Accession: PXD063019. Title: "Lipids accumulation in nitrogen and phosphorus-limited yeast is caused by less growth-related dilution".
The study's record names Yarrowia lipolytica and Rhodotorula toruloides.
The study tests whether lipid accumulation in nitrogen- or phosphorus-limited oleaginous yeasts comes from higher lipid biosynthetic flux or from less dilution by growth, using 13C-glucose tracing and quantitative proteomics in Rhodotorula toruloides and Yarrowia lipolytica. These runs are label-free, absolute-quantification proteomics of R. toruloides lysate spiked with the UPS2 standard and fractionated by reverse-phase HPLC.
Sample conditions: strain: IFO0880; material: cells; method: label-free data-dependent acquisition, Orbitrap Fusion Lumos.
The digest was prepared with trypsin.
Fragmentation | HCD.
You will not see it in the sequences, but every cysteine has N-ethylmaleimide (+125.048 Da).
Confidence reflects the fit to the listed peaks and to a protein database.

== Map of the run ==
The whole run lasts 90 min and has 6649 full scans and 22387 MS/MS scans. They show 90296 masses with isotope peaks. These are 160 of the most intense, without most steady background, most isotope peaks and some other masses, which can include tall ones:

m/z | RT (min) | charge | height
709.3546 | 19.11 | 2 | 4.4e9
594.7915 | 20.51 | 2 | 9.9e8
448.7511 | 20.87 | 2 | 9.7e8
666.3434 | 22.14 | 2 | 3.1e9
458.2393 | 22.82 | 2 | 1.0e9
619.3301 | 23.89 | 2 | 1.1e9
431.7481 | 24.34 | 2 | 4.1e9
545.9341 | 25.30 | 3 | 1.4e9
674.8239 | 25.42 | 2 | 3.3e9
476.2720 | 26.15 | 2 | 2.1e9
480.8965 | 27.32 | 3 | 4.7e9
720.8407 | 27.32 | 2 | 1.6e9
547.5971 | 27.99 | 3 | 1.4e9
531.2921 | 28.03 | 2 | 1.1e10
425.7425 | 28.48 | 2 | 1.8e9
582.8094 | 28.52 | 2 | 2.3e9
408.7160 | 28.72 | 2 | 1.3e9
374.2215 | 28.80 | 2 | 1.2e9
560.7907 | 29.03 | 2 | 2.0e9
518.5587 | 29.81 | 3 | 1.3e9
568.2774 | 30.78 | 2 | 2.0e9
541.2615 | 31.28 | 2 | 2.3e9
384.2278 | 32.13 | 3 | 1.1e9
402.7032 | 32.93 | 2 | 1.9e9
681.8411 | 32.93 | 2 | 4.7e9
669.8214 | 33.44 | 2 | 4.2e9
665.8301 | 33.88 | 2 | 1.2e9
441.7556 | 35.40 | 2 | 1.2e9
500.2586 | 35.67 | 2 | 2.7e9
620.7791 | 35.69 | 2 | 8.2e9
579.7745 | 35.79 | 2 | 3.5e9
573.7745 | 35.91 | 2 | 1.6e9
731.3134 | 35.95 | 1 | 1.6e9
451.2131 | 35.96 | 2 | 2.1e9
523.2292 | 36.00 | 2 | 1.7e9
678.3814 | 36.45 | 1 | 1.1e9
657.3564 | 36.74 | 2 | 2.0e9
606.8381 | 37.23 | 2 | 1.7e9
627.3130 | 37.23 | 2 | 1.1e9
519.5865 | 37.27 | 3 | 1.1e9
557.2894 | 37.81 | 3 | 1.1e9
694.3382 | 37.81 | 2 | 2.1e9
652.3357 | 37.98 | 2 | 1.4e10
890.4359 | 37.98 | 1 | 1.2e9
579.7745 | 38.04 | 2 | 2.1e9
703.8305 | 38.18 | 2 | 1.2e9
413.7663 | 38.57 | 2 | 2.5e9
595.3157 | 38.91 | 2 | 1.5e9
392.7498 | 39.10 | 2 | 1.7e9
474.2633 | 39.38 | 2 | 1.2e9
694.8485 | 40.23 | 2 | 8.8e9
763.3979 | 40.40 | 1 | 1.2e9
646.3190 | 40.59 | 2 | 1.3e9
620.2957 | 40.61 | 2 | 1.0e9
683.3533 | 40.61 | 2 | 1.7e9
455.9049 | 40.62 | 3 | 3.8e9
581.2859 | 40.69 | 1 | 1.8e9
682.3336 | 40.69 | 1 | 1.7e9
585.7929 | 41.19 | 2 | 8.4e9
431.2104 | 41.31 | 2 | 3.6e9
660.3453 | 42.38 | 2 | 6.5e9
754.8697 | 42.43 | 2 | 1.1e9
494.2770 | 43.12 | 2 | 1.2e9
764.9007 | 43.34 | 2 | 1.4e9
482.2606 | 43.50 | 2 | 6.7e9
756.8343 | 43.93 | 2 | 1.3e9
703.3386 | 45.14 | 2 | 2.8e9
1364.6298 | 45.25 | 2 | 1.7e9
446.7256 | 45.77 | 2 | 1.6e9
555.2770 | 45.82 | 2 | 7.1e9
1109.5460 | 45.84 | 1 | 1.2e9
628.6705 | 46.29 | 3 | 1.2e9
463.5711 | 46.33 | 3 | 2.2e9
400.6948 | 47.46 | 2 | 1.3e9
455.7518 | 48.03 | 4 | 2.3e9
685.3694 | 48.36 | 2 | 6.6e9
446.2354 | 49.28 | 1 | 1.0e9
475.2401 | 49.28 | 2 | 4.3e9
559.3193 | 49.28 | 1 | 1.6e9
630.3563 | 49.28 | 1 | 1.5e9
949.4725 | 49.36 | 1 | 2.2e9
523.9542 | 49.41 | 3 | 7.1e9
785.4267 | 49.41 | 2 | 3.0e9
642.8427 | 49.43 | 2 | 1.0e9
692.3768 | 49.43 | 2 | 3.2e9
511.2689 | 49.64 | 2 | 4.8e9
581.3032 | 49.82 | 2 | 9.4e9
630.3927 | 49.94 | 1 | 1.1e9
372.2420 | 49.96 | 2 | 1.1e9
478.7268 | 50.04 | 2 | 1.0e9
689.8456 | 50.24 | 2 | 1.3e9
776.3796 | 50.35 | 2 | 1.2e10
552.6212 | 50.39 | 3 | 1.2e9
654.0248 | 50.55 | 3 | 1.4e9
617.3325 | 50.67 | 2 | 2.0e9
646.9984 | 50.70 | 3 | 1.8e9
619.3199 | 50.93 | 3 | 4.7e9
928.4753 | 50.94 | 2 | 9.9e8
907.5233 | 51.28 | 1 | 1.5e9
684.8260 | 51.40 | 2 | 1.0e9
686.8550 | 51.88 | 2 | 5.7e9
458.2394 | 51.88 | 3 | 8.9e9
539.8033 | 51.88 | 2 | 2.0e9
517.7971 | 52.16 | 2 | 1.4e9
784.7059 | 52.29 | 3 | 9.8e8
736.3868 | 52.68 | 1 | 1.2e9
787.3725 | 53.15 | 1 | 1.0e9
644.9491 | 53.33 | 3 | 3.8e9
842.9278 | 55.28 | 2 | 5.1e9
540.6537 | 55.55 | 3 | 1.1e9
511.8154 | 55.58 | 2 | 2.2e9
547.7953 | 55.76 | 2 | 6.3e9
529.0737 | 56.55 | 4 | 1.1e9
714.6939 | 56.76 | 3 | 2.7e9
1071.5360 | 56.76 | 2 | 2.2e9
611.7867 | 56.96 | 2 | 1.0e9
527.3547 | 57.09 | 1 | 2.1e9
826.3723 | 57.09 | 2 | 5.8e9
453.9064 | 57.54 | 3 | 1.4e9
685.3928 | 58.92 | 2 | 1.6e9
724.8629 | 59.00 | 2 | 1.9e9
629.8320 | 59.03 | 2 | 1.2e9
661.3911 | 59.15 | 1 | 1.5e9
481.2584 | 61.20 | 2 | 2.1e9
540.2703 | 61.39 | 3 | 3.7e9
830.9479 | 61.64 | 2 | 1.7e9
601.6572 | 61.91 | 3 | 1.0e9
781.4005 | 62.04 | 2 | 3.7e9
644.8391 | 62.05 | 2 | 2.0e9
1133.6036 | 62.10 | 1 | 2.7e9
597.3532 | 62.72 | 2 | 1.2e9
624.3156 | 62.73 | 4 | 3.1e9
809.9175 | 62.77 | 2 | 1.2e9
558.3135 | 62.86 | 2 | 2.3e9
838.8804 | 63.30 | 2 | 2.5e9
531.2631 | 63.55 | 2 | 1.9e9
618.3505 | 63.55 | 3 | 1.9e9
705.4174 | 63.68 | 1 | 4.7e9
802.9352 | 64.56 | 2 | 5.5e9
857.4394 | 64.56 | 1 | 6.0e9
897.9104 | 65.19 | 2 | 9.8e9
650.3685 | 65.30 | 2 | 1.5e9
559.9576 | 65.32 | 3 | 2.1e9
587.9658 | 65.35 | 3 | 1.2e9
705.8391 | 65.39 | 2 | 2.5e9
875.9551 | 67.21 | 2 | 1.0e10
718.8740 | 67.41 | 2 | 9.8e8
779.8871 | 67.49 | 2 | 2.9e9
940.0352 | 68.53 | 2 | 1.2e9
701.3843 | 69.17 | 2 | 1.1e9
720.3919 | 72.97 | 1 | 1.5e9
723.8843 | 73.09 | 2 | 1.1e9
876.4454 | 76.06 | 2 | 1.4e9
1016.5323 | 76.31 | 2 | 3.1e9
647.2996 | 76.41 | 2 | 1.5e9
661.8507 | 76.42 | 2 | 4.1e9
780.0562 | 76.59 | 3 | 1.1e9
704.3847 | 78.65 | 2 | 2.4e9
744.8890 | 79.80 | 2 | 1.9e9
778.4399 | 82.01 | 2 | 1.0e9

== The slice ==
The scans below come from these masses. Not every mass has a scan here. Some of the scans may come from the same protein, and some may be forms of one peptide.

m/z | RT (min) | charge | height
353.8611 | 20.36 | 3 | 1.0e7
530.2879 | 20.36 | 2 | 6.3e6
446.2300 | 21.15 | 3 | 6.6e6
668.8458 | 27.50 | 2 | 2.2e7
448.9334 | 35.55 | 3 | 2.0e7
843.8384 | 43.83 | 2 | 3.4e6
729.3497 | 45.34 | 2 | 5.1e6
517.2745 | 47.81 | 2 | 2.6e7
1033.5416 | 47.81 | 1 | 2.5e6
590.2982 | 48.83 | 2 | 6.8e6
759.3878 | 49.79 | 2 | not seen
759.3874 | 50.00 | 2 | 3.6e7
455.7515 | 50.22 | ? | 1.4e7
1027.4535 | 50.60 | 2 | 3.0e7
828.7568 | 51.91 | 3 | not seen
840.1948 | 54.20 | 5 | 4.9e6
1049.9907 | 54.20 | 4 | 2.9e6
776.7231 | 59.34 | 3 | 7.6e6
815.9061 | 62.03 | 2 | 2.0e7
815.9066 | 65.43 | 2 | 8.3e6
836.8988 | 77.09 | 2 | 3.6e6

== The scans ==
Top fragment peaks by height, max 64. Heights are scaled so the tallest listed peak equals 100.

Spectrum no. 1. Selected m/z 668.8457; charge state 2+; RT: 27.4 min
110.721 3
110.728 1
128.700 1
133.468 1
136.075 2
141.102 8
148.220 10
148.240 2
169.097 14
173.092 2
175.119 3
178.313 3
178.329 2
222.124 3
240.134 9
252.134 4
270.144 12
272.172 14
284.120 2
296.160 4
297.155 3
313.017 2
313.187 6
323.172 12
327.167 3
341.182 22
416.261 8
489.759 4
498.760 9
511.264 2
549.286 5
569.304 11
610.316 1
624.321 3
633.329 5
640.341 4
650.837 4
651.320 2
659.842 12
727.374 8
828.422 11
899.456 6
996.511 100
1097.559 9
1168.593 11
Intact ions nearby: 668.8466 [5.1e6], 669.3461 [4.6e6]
Ranked matches:
1. APATPATSAPAEPR: 99%
Labelled peaks:
175.119  y1
272.172  y2
569.304  y5
640.341  y6
727.374  y7
828.422  y8
899.456  y9
996.511  y10
498.760  y10++
1097.559  y11
549.286  y11++
1168.593  y12
633.329  y13++
169.097  b2
240.134  b3
341.182  b4
610.316  b7
489.759  y10-H2O++
624.321  y13-H2O++
222.124  b3-H2O
323.172  b4-H2O
141.102  a2
313.187  a4
659.842  precursor-H2O++
173.092  AT internal
252.134  PAT-H2O internal
270.144  PAT internal
327.167  SAPA internal

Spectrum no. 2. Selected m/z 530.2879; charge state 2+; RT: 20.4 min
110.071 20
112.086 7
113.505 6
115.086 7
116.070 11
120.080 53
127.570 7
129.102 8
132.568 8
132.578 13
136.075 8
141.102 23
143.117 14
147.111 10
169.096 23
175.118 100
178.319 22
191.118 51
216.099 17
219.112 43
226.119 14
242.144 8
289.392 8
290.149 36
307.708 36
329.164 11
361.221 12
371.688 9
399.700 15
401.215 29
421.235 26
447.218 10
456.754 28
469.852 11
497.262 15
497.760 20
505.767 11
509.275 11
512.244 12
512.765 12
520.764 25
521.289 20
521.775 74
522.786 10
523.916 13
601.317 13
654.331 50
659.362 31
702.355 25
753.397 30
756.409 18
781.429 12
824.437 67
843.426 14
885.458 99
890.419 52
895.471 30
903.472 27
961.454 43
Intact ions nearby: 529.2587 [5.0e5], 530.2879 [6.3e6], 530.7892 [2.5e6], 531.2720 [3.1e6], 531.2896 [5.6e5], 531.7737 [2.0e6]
Ranked matches:
1. FAAVNRPER: 99%
Labelled peaks:
175.118  y1
401.215  y3
421.235  y7++
456.754  y8++
219.112  b2
290.149  b3
659.362  b6
756.409  b7
885.458  b8
654.331  y5-NH3
753.397  y6-NH3
824.437  y7-NH3
895.471  y8-NH3
191.118  a2
521.775  precursor-NH3++
112.086  R-NH3 immonium
120.080  F immonium

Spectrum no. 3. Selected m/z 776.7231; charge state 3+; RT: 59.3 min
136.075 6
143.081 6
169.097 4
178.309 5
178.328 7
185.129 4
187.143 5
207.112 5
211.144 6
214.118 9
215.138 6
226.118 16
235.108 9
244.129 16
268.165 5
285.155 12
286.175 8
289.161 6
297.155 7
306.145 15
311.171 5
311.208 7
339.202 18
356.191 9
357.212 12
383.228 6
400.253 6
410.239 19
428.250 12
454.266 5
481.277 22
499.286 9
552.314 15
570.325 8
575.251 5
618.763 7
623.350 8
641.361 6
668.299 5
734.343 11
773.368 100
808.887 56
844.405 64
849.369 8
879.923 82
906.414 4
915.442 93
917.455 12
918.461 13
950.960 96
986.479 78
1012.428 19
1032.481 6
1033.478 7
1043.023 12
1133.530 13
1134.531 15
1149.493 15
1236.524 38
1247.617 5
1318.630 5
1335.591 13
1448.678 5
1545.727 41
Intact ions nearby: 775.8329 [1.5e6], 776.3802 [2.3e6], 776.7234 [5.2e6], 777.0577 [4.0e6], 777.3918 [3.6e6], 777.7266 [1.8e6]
Ranked matches:
1. AATLAAAAAAPLVSHYDSTQENR: 99%
Labelled peaks:
289.161  y2
734.343  y6
849.369  y7
1012.428  y8
1149.493  y9
575.251  y9++
1236.524  y10
618.763  y10++
1335.591  y11
668.299  y11++
1448.678  y12
1545.727  y13
773.368  y13++
808.887  y14++
844.405  y15++
879.923  y16++
915.442  y17++
950.960  y18++
986.479  y19++
1043.023  y20++
143.081  b2
244.129  b3
357.212  b4
428.250  b5
499.286  b6
570.325  b7
641.361  b8
226.118  b3-H2O
339.202  b4-H2O
410.239  b5-H2O
481.277  b6-H2O
552.314  b7-H2O
623.350  b8-H2O
400.253  a5
169.097  AP internal
185.129  LA internal
187.143  TL-CO internal
211.144  PL internal
214.118  AAA internal
215.138  TL internal
268.165  ATL-H2O internal
285.155  AAAA internal
286.175  ATL internal
311.171  AAAP internal
136.075  Y immonium
Likely co-fragmented peptide: YAALTDPTQLDSEK (2+), giving b2 235.108, b3 306.145, y8 917.455, y9 1032.481, y10 1133.530

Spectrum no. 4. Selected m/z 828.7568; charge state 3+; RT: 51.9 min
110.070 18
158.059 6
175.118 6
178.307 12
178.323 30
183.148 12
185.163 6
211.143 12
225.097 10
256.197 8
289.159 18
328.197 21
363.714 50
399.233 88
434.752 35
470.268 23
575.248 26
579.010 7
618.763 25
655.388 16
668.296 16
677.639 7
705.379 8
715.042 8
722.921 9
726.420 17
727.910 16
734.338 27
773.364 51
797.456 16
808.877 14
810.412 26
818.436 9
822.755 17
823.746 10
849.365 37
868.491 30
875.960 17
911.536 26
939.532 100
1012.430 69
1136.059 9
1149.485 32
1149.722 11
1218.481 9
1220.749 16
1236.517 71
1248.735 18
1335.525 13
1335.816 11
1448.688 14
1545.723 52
Relative to scan 3, the neutral mass is about 156.10 Da heavier. Recurring here: scan 3's y9, y9++, y10, y10++, y11++, y13, y13++ and y14++. Shifted by that mass: scan 3's b6 to 655.388 (b7 here), b7 to 726.420 (b8 here), b8 to 797.456 (b9 here).
Ranked matches:
1. RAATLAAAAAAPLVSHYDSTQENR: 99%
Labelled peaks:
175.118  y1
289.159  y2
734.338  y6
849.365  y7
1012.430  y8
1149.485  y9
575.248  y9++
1236.517  y10
618.763  y10++
668.296  y11++
1545.723  y13
773.364  y13++
808.877  y14++
655.388  b7
328.197  b7++
726.420  b8
363.714  b8++
797.456  b9
399.233  b9++
868.491  b10
434.752  b10++
939.532  b11
470.268  b11++
1248.735  b14
875.960  b18++
727.910  b16-H2O++
911.536  a11
1220.749  a14
822.755  precursor-H2O+++
183.148  PL-CO internal
211.143  PL internal
225.097  SH internal
110.070  H immonium

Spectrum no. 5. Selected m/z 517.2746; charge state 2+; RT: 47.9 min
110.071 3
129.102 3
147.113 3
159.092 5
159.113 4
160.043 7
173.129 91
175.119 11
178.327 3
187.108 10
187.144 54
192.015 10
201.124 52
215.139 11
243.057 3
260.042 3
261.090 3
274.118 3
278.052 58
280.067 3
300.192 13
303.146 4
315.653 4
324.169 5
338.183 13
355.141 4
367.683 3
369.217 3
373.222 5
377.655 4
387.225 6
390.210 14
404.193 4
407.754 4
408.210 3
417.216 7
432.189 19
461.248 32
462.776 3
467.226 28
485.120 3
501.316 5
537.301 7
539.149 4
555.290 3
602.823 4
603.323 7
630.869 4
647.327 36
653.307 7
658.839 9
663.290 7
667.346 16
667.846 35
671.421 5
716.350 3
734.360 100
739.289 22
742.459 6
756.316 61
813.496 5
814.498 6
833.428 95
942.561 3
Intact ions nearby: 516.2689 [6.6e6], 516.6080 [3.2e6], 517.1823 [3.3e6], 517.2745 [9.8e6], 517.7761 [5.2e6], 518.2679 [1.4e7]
Ranked matches:
1. SIVSWASQR: 99%
Labelled peaks:
175.119  y1
390.210  y3
461.248  y4
647.327  y5
324.169  y5++
734.360  y6
367.683  y6++
833.428  y7
417.216  y7++
201.124  b2
300.192  b3
387.225  b4
315.653  y5-NH3++
716.350  y6-H2O
408.210  y7-H2O++
369.217  b4-H2O
555.290  b5-H2O
173.129  a2
159.113  VS-CO internal
187.108  VS internal
274.118  SW internal
432.189  SWAS internal
159.092  W immonium

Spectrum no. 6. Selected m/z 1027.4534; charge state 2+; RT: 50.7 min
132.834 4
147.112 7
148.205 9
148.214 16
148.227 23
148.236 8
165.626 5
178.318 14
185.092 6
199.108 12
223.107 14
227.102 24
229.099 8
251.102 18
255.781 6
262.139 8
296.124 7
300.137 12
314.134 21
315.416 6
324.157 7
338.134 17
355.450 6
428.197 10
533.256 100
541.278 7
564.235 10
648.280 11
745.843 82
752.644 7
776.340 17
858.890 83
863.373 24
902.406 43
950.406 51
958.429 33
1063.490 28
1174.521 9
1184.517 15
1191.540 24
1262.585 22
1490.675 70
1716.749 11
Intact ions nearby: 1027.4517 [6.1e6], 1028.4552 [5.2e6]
Ranked matches:
1. SYSPEPMAQLSSGADPSSDK: 99%
Labelled peaks:
147.112  y1
262.139  y2
533.256  y5
648.280  y6
776.340  y8
950.406  y10
1063.490  y11
1262.585  y13
1490.675  y15
745.843  y15++
858.890  y17++
902.406  y18++
251.102  b2
338.134  b3
564.235  b5
1191.540  b11
223.107  a2
185.092  SP internal
199.108  PE-CO internal
227.102  PE internal
229.099  PM internal
296.124  SPE-H2O internal
300.137  PMA internal
314.134  SPE internal
324.157  PEP internal
428.197  PMAQ internal
541.278  PMAQL internal

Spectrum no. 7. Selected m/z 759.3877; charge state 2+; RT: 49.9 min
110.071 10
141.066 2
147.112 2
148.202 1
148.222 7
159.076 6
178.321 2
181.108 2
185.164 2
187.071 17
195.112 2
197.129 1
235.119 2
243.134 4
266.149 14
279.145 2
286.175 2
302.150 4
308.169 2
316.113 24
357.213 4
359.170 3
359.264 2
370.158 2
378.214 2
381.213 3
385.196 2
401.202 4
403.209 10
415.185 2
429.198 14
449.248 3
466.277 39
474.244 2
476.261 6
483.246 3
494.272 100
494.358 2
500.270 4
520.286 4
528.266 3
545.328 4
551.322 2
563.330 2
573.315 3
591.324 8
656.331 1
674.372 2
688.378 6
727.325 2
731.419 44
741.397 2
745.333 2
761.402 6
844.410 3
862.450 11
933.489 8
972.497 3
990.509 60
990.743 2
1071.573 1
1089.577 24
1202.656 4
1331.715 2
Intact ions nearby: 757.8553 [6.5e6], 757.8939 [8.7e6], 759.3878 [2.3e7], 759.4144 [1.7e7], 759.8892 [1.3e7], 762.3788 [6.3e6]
Ranked matches:
1. GEELVGATSEGELVK: 99%
Labelled peaks:
147.112  y1
359.264  y3
545.328  y5
674.372  y6
761.402  y7
862.450  y8
933.489  y9
990.509  y10
1089.577  y11
1202.656  y12
1331.715  y13
187.071  b2
316.113  b3
429.198  b4
528.266  b5
656.331  b7
844.410  b9
972.497  y10-H2O
1071.573  y11-H2O
159.076  a2
401.202  a4
500.270  a5

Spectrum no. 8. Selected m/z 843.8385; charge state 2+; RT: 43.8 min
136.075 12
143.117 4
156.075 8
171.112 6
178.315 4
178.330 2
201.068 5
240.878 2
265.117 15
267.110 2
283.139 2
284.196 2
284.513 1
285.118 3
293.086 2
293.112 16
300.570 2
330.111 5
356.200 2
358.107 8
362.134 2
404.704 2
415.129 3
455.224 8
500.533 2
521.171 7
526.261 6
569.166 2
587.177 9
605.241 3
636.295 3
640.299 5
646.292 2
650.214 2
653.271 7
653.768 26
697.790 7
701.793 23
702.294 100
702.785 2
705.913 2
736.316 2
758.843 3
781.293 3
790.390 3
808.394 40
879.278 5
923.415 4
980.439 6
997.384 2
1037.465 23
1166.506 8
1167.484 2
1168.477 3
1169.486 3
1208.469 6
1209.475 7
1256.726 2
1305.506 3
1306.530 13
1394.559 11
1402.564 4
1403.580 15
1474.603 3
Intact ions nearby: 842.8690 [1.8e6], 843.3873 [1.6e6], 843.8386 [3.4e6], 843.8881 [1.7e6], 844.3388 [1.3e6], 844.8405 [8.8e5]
Ranked matches:
1. YECEGGDPANAGLEH: 99%
Labelled peaks:
156.075  y1
285.118  y2
455.224  y4
526.261  y5
640.299  y6
808.394  y8
404.704  y8++
923.415  y9
980.439  y10
1037.465  y11
1166.506  y12
1394.559  y13
697.790  y13++
293.112  b2
521.171  b3
650.214  b4
879.278  b7
1402.564  b13
267.110  y2-H2O
790.390  y8-H2O
265.117  a2
283.139  PAN internal
415.129  CEG internal
136.075  Y immonium

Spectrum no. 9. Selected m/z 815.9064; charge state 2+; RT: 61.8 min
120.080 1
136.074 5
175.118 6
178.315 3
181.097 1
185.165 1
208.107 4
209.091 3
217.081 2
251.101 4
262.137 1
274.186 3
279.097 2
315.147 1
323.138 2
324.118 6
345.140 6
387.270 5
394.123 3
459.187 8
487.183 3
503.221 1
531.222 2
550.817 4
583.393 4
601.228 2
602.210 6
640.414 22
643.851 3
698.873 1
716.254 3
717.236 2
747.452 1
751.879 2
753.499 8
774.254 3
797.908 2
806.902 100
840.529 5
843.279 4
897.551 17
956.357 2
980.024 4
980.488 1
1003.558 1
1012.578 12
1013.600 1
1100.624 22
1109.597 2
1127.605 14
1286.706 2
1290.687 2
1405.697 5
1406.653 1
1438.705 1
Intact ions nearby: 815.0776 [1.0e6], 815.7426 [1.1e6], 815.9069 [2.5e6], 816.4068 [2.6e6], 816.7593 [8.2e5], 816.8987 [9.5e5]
Ranked matches:
1. QPDYDDGSIGPVLVR: 99%
Labelled peaks:
175.118  y1
274.186  y2
387.270  y3
583.393  y5
640.414  y6
753.499  y7
840.529  y8
897.551  y9
1012.578  y10
1127.605  y11
1405.697  y13
751.879  y14++
1109.597  y11-H2O
208.107  b2-H2O
209.091  b2-NH3
323.138  b3-H2O
324.118  b3-NH3
487.183  b4-NH3
601.228  b5-H2O
602.210  b5-NH3
716.254  b6-H2O
717.236  b6-NH3
774.254  b7-NH3
806.902  precursor-H2O++
251.101  DY-CO internal
279.097  DY internal
394.123  DYD internal
136.074  Y immonium

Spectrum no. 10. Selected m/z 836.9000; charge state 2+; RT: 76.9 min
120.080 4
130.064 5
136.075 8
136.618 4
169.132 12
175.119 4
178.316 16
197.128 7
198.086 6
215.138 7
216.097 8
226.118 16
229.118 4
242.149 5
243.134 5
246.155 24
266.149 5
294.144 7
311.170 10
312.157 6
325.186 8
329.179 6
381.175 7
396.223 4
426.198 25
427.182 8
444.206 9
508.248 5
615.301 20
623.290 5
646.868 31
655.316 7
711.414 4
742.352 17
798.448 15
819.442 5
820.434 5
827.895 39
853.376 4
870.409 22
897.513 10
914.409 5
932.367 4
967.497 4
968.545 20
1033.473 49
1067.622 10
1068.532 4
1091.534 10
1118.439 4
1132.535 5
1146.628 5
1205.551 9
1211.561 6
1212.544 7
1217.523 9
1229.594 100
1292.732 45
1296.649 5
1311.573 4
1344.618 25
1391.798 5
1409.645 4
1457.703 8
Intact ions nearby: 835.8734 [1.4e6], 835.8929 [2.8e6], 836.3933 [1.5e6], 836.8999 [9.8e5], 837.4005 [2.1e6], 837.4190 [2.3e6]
Ranked matches:
1. QSLDPVYQSFFDAR: 99%
Labelled peaks:
175.119  y1
246.155  y2
508.248  y4
655.316  y5
742.352  y6
870.409  y7
1033.473  y8
1132.535  y9
1229.594  y10
615.301  y10++
1344.618  y11
1457.703  y12
216.097  b2
329.179  b3
444.206  b4
853.376  y7-NH3
1211.561  y10-H2O
1212.544  y10-NH3
198.086  b2-H2O
311.170  b3-H2O
312.157  b3-NH3
426.198  b4-H2O
427.182  b4-NH3
914.409  b8-NH3
1409.645  b12-H2O
827.895  precursor-H2O++
169.132  PV-CO internal
197.128  PV internal
229.118  LD internal
120.080  F immonium
136.075  Y immonium

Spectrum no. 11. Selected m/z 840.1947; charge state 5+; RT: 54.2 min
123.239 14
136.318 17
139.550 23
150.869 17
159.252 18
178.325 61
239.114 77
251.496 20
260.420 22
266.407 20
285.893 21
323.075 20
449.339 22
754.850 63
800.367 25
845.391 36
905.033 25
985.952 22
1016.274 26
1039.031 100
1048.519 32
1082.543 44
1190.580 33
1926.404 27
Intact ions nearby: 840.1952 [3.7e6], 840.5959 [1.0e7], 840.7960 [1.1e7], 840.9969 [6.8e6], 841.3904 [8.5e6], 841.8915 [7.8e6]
Ranked matches:
1. THPSGTTSTHPYASTYQTDSPLYRPPSSMGGSSILDSQGK: 60%
Labelled peaks:
1048.519  y11
1039.031  y20++
1082.543  y21++
1190.580  y23++
239.114  b2
845.391  b16++
754.850  b15-H2O++

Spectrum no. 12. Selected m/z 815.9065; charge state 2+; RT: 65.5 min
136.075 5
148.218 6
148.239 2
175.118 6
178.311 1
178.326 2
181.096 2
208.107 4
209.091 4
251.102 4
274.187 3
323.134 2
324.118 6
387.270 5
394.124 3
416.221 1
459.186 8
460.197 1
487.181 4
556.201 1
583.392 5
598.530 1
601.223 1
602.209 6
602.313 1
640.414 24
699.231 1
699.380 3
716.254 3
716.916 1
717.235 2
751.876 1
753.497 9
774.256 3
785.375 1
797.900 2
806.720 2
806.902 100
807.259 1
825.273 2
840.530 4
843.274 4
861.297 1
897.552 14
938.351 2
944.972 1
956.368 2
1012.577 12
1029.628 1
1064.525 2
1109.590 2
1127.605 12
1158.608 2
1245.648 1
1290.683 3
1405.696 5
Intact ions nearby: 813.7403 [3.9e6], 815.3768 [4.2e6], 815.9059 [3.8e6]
The same precursor as scan 9, but 4 min later. Shared peaks include scan 9's y6, y7, y8, y9, y10, y11, y13 and y14++.
Ranked matches:
1. QPDYDDGSIGPVLVR: 99%
Labelled peaks:
175.118  y1
274.187  y2
387.270  y3
583.392  y5
640.414  y6
753.497  y7
840.530  y8
897.552  y9
1012.577  y10
1127.605  y11
1405.696  y13
751.876  y14++
1109.590  y11-H2O
208.107  b2-H2O
209.091  b2-NH3
323.134  b3-H2O
324.118  b3-NH3
487.181  b4-NH3
601.223  b5-H2O
602.209  b5-NH3
716.254  b6-H2O
717.235  b6-NH3
774.256  b7-NH3
806.902  precursor-H2O++
394.124  DYD internal
136.075  Y immonium

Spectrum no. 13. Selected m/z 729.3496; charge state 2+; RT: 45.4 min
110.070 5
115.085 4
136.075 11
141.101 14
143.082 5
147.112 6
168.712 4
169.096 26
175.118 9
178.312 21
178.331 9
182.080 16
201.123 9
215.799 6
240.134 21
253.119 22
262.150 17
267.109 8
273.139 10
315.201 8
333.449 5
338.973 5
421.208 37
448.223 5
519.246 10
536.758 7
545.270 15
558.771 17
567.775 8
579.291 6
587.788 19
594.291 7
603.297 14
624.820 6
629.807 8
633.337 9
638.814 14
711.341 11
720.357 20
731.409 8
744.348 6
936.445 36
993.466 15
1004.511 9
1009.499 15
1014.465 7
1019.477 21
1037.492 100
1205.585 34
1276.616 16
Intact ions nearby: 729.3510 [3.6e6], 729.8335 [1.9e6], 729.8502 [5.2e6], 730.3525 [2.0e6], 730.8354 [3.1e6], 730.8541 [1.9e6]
Ranked matches:
1. FRESLSSETPAAY: 99%
Labelled peaks:
182.080  y1
253.119  y2
421.208  y4
633.337  b5
720.357  b6
936.445  b8
1037.492  b9
519.246  b9++
567.775  b10++
1205.585  b11
603.297  b11++
1276.616  b12
638.814  b12++
1019.477  b9-H2O
558.771  b10-H2O++
594.291  b11-H2O++
629.807  b12-H2O++
1009.499  a9
141.101  PA-CO internal
143.082  AA internal
169.096  PA internal
201.123  SL internal
240.134  PAA internal
136.075  Y immonium

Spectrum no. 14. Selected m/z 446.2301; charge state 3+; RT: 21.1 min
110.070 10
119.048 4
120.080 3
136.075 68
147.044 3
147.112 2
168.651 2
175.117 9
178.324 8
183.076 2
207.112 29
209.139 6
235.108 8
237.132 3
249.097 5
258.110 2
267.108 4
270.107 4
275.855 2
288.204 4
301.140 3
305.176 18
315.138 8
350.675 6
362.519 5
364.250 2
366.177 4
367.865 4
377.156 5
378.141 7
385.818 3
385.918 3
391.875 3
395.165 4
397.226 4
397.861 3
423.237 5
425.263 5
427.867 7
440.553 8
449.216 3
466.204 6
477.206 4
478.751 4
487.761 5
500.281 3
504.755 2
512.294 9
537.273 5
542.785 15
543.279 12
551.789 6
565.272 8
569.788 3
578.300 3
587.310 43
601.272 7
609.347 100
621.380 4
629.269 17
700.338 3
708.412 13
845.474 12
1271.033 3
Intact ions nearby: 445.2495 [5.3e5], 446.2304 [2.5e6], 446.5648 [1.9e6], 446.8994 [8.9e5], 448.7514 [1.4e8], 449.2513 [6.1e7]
Ranked matches:
1. YAQEHVPSHIR: 99%
Labelled peaks:
175.117  y1
288.204  y2
425.263  y3
512.294  y4
609.347  y5
305.176  y5++
708.412  y6
845.474  y7
423.237  y7++
487.761  y8++
551.789  y9++
587.310  y10++
391.875  y10+++
235.108  b2
629.269  b5
315.138  b5++
478.751  y8-H2O++
542.785  y9-H2O++
543.279  y9-NH3++
578.300  y10-H2O++
207.112  a2
601.272  a5
440.553  precursor-NH3+++
209.139  HV-CO internal
237.132  HV internal
249.097  EH-H2O internal
258.110  QE internal
267.108  EH internal
366.177  EHV internal
377.156  QEH-H2O internal
395.165  QEH internal
466.204  AQEH internal
110.070  H immonium
136.075  Y immonium

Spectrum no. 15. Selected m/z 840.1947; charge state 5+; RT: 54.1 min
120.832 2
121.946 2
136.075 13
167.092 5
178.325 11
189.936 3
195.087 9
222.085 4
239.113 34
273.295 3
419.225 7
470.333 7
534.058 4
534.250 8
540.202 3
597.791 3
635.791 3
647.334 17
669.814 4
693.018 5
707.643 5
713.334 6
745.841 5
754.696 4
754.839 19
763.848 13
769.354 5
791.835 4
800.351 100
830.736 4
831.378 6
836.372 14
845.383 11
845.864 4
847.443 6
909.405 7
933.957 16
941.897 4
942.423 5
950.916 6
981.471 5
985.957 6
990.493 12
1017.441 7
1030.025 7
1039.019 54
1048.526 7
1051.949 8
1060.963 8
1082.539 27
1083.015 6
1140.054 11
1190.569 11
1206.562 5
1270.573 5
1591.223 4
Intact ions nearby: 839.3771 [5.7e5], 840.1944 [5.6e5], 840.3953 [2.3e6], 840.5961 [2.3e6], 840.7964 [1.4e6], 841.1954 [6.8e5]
Ranked matches:
1. THPSGTTSTHPYASTYQTDSPLYRPPSSMGGSSILDSQGK: 90%
Labelled peaks:
419.225  y4
534.250  y5
647.334  y6
847.443  y8
1048.526  y11
933.957  y18++
990.493  y19++
1039.019  y20++
693.018  y20+++
1082.539  y21++
1140.054  y22++
1190.569  y23++
239.113  b2
769.354  b8
669.814  b13++
713.334  b14++
763.848  b15++
845.383  b16++
909.405  b17++
1017.441  b19++
1060.963  b20++
707.643  b20+++
1030.025  y20-H2O++
754.839  b15-H2O++
836.372  b16-H2O++
950.916  b18-H2O++
1051.949  b20-H2O++
136.075  Y immonium

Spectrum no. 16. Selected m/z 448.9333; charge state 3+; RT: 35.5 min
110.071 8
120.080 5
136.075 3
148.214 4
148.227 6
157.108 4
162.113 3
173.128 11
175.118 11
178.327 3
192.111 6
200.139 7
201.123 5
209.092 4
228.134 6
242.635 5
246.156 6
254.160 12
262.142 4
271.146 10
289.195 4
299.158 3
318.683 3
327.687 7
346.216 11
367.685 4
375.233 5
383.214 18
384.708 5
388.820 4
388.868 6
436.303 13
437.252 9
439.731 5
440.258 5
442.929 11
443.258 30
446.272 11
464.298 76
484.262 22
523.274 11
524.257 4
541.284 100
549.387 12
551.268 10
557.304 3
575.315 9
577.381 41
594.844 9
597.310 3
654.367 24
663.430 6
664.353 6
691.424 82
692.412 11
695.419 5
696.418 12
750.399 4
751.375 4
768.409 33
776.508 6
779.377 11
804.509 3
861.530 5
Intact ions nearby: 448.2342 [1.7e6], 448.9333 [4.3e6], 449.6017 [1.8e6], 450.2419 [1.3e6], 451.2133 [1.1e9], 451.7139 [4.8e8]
Ranked matches:
1. RPPLINIGTHAR: 99%
Labelled peaks:
175.118  y1
246.156  y2
383.214  y3
192.111  y3++
484.262  y4
242.635  y4++
541.284  y5
271.146  y5++
654.367  y6
327.687  y6++
768.409  y7
384.708  y7++
594.844  y11++
254.160  b2
464.298  b4
577.381  b5
289.195  b5++
691.424  b6
346.216  b6++
804.509  b7
861.530  b8
157.108  y1-H2O
523.274  y5-H2O
524.257  y5-NH3
262.142  y5-H2O++
318.683  y6-H2O++
750.399  y7-H2O
436.303  a4
549.387  a5
663.430  a6
776.508  a7
442.929  precursor-H2O+++
443.258  precursor-NH3+++
200.139  IN-CO internal
228.134  IN internal
110.071  H immonium

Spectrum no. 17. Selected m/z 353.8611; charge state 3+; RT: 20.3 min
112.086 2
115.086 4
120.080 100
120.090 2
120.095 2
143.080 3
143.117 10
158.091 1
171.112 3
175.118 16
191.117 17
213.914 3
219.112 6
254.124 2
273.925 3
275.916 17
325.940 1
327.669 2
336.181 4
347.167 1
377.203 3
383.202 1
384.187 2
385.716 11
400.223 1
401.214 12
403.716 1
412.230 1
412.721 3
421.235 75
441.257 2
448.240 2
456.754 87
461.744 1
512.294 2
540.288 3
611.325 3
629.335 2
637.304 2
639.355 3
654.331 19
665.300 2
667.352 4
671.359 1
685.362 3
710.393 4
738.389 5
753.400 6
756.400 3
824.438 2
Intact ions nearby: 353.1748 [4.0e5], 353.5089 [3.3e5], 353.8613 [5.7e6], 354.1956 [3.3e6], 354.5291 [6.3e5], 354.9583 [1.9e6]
Same neutral mass as scan 2, at another charge and at about the same time. The peaks in common include that scan's b2, y1, y3, y7++ and y8++.
Ranked matches:
1. FAAVNRPER: 99%
Labelled peaks:
175.118  y1
401.214  y3
671.359  y5
336.181  y5++
385.716  y6++
421.235  y7++
456.754  y8++
219.112  b2
158.091  y1-NH3
383.202  y3-H2O
384.187  y3-NH3
540.288  y4-NH3
654.331  y5-NH3
327.669  y5-NH3++
753.400  y6-NH3
377.203  y6-NH3++
824.438  y7-NH3
412.230  y7-H2O++
412.721  y7-NH3++
448.240  y8-NH3++
191.117  a2
115.086  AA-CO internal
143.080  AA internal
143.117  AV-CO internal
171.112  AV internal
441.257  AVNR internal
112.086  R-NH3 immonium
120.080  F immonium

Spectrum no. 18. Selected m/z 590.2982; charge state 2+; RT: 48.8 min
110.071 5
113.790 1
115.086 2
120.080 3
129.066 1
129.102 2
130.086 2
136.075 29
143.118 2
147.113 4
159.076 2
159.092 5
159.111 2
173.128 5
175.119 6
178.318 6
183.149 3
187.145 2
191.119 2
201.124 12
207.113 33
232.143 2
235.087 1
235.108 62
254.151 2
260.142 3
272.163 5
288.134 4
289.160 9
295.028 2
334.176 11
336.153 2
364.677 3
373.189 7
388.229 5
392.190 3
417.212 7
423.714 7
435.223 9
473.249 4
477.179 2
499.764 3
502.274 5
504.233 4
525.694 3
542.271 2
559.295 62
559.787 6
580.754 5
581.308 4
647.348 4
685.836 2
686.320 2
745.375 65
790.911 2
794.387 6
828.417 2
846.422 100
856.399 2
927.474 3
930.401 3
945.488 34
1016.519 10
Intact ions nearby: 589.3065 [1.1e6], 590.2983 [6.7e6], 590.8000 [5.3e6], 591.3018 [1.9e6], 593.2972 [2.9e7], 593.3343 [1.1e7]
Ranked matches:
1. YAVTWGNVGGR: 99%
Labelled peaks:
175.119  y1
232.143  y2
289.160  y3
388.229  y4
502.274  y5
559.295  y6
745.375  y7
373.189  y7++
846.422  y8
423.714  y8++
945.488  y9
473.249  y9++
1016.519  y10
235.108  b2
334.176  b3
435.223  b4
542.271  y6-NH3
364.677  y7-NH3++
828.417  y8-H2O
927.474  y9-H2O
499.764  y10-H2O++
417.212  b4-H2O
207.113  a2
173.128  VT-CO internal
201.124  VT internal
254.151  AVT-H2O internal
260.142  TW-CO internal
272.163  AVT internal
288.134  TW internal
136.075  Y immonium
159.092  W immonium

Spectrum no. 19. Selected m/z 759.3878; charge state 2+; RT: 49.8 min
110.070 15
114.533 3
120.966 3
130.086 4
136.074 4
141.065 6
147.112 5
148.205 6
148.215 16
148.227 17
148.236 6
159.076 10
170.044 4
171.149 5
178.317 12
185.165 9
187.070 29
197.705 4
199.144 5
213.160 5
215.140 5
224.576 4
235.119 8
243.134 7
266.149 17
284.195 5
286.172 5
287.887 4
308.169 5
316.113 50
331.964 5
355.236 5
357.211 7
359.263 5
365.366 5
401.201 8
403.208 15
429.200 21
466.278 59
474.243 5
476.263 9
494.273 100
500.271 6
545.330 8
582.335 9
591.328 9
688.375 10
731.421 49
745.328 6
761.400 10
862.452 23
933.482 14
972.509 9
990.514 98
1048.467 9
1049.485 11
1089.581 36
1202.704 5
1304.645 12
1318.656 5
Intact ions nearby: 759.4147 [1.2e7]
Same precursor as scan 7 and at about the same time. The peaks in common include scan 7's y1, y3, y5, y7, y8, y9, y10 and y11.
Ranked matches:
1. GEELVGATSEGELVK: 99%
Labelled peaks:
147.112  y1
359.263  y3
545.330  y5
761.400  y7
862.452  y8
933.482  y9
990.514  y10
1089.581  y11
187.070  b2
316.113  b3
429.200  b4
130.086  y1-NH3
972.509  y10-H2O
159.076  a2
401.201  a4

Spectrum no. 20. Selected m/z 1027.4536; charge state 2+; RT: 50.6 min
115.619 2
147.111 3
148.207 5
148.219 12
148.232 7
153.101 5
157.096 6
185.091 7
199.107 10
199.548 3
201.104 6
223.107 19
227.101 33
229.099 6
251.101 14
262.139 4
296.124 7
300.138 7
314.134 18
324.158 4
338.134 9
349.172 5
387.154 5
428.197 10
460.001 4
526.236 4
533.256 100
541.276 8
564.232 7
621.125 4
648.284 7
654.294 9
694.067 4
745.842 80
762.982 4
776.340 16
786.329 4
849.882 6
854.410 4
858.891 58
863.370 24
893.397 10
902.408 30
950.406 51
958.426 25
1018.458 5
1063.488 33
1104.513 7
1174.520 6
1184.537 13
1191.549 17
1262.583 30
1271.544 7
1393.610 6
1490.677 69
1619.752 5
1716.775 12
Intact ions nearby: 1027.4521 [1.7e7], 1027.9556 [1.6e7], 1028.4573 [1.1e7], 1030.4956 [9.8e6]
The same precursor as scan 6 and at about the same time. Shared peaks include that scan's y8, y10, y11, y13, y15, y15++, y17++ and y18++.
Ranked matches:
1. SYSPEPMAQLSSGADPSSDK: 99%
Labelled peaks:
147.111  y1
262.139  y2
349.172  y3
533.256  y5
648.284  y6
776.340  y8
950.406  y10
1063.488  y11
1262.583  y13
1490.677  y15
745.842  y15++
1716.775  y17
858.891  y17++
902.408  y18++
251.101  b2
338.134  b3
564.232  b5
1104.513  b10
849.882  y17-H2O++
893.397  y18-H2O++
223.107  a2
1018.458  precursor-H2O++
157.096  SP-CO internal
185.091  SP internal
199.107  PE-CO internal
201.104  PM-CO internal
227.101  PE internal
229.099  PM internal
296.124  SPE-H2O internal
300.138  PMA internal
314.134  SPE internal
324.158  PEP internal
387.154  DPSS internal
428.197  PMAQ internal
526.236  PEPMA internal
541.276  PMAQL internal
654.294  PEPMAQ internal

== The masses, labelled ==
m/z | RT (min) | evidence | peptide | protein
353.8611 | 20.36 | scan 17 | FAAVNRPER | Peroxidase (A0A0K3CLV3)
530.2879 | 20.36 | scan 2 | FAAVNRPER | Peroxidase (A0A0K3CLV3)
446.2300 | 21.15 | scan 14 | YAQEHVPSHIR | Peroxidase (A0A0K3CLV3)
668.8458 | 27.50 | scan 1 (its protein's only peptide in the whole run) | APATPATSAPAEPR | Proteophosphoglycan ppg4 (A0A0K3CIR5) (rests on one peptide)
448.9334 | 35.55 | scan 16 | RPPLINIGTHAR | Leucine carboxyl methyltransferase 1 (A0A2T0A8V0)
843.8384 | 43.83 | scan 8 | YECEGGDPANAGLEH | Peroxidase (A0A0K3CLV3)
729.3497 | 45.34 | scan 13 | FRESLSSETPAAY | Uncharacterized protein (A0A0K3CDB8)
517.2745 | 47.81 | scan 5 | SIVSWASQR | Proteophosphoglycan ppg4 (A0A0K3C6G3)
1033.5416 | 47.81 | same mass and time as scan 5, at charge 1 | SIVSWASQR | Proteophosphoglycan ppg4 (A0A0K3C6G3)
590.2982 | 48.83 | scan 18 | YAVTWGNVGGR | Leucine carboxyl methyltransferase 1 (A0A2T0A8V0)
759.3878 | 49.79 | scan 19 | GEELVGATSEGELVK | Uncharacterized protein (A0A0K3CDB8)
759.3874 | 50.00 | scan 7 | GEELVGATSEGELVK | Uncharacterized protein (A0A0K3CDB8)
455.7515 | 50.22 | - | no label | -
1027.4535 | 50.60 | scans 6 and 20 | SYSPEPMAQLSSGADPSSDK | Peroxidase (A0A0K3CLV3)
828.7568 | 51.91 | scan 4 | RAATLAAAAAAPLVSHYDSTQENR | Uncharacterized protein (A0A0K3CBC9)
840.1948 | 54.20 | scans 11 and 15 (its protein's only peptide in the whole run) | THPSGTTSTHPYASTYQTDSPLYRPPSSMGGSSILDSQGK | BY PROTMAP: gi|647399930|emb|CDR44914.1| RHTO0S10e03114g2_1 [Rhodosporidium toruloides] (A0A0K3CCK3) (rests on one peptide)
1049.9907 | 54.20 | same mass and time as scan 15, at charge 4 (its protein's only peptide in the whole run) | THPSGTTSTHPYASTYQTDSPLYRPPSSMGGSSILDSQGK | BY PROTMAP: gi|647399930|emb|CDR44914.1| RHTO0S10e03114g2_1 [Rhodosporidium toruloides] (A0A0K3CCK3) (rests on one peptide)
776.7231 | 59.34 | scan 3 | AATLAAAAAAPLVSHYDSTQENR | Uncharacterized protein (A0A0K3CBC9)
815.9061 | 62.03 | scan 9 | QPDYDDGSIGPVLVR | Peroxidase (A0A0K3CLV3)
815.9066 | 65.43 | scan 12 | QPDYDDGSIGPVLVR | Peroxidase (A0A0K3CLV3)
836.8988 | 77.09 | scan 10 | QSLDPVYQSFFDAR | Proteophosphoglycan ppg4 (A0A0K3C6G3)

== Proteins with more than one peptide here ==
- Scans 2, 6, 8, 9, 12, 14, 17 and 20: 5 peptides of Peroxidase (FGENESH: predicted gene_14.50, A0A0K3CLV3). These scans cover residues 32-46, 71-85, 519-529, 1335-1354 and 1440-1448 of its 1467 residues.
- Scans 3 and 4: 2 peptides of Uncharacterized protein (FGENESH: predicted gene_1.302, A0A0K3CBC9). These scans cover residues 247-270 of its 346 residues.
- Scans 5 and 10: 2 peptides of Proteophosphoglycan ppg4 (FGENESH: predicted gene_1.304, A0A0K3C6G3). These scans cover residues 375-383 and 470-483 of its 682 residues.
- Scans 7, 13 and 19: 2 peptides of Uncharacterized protein (FGENESH: predicted gene_5.299, A0A0K3CDB8). These scans cover residues 459-471 and 474-488 of its 1079 residues.
- Scans 16 and 18: 2 peptides of Leucine carboxyl methyltransferase 1 (AAT19DRAFT_14800, A0A2T0A8V0). These scans cover residues 58-69 and 338-348 of its 357 residues.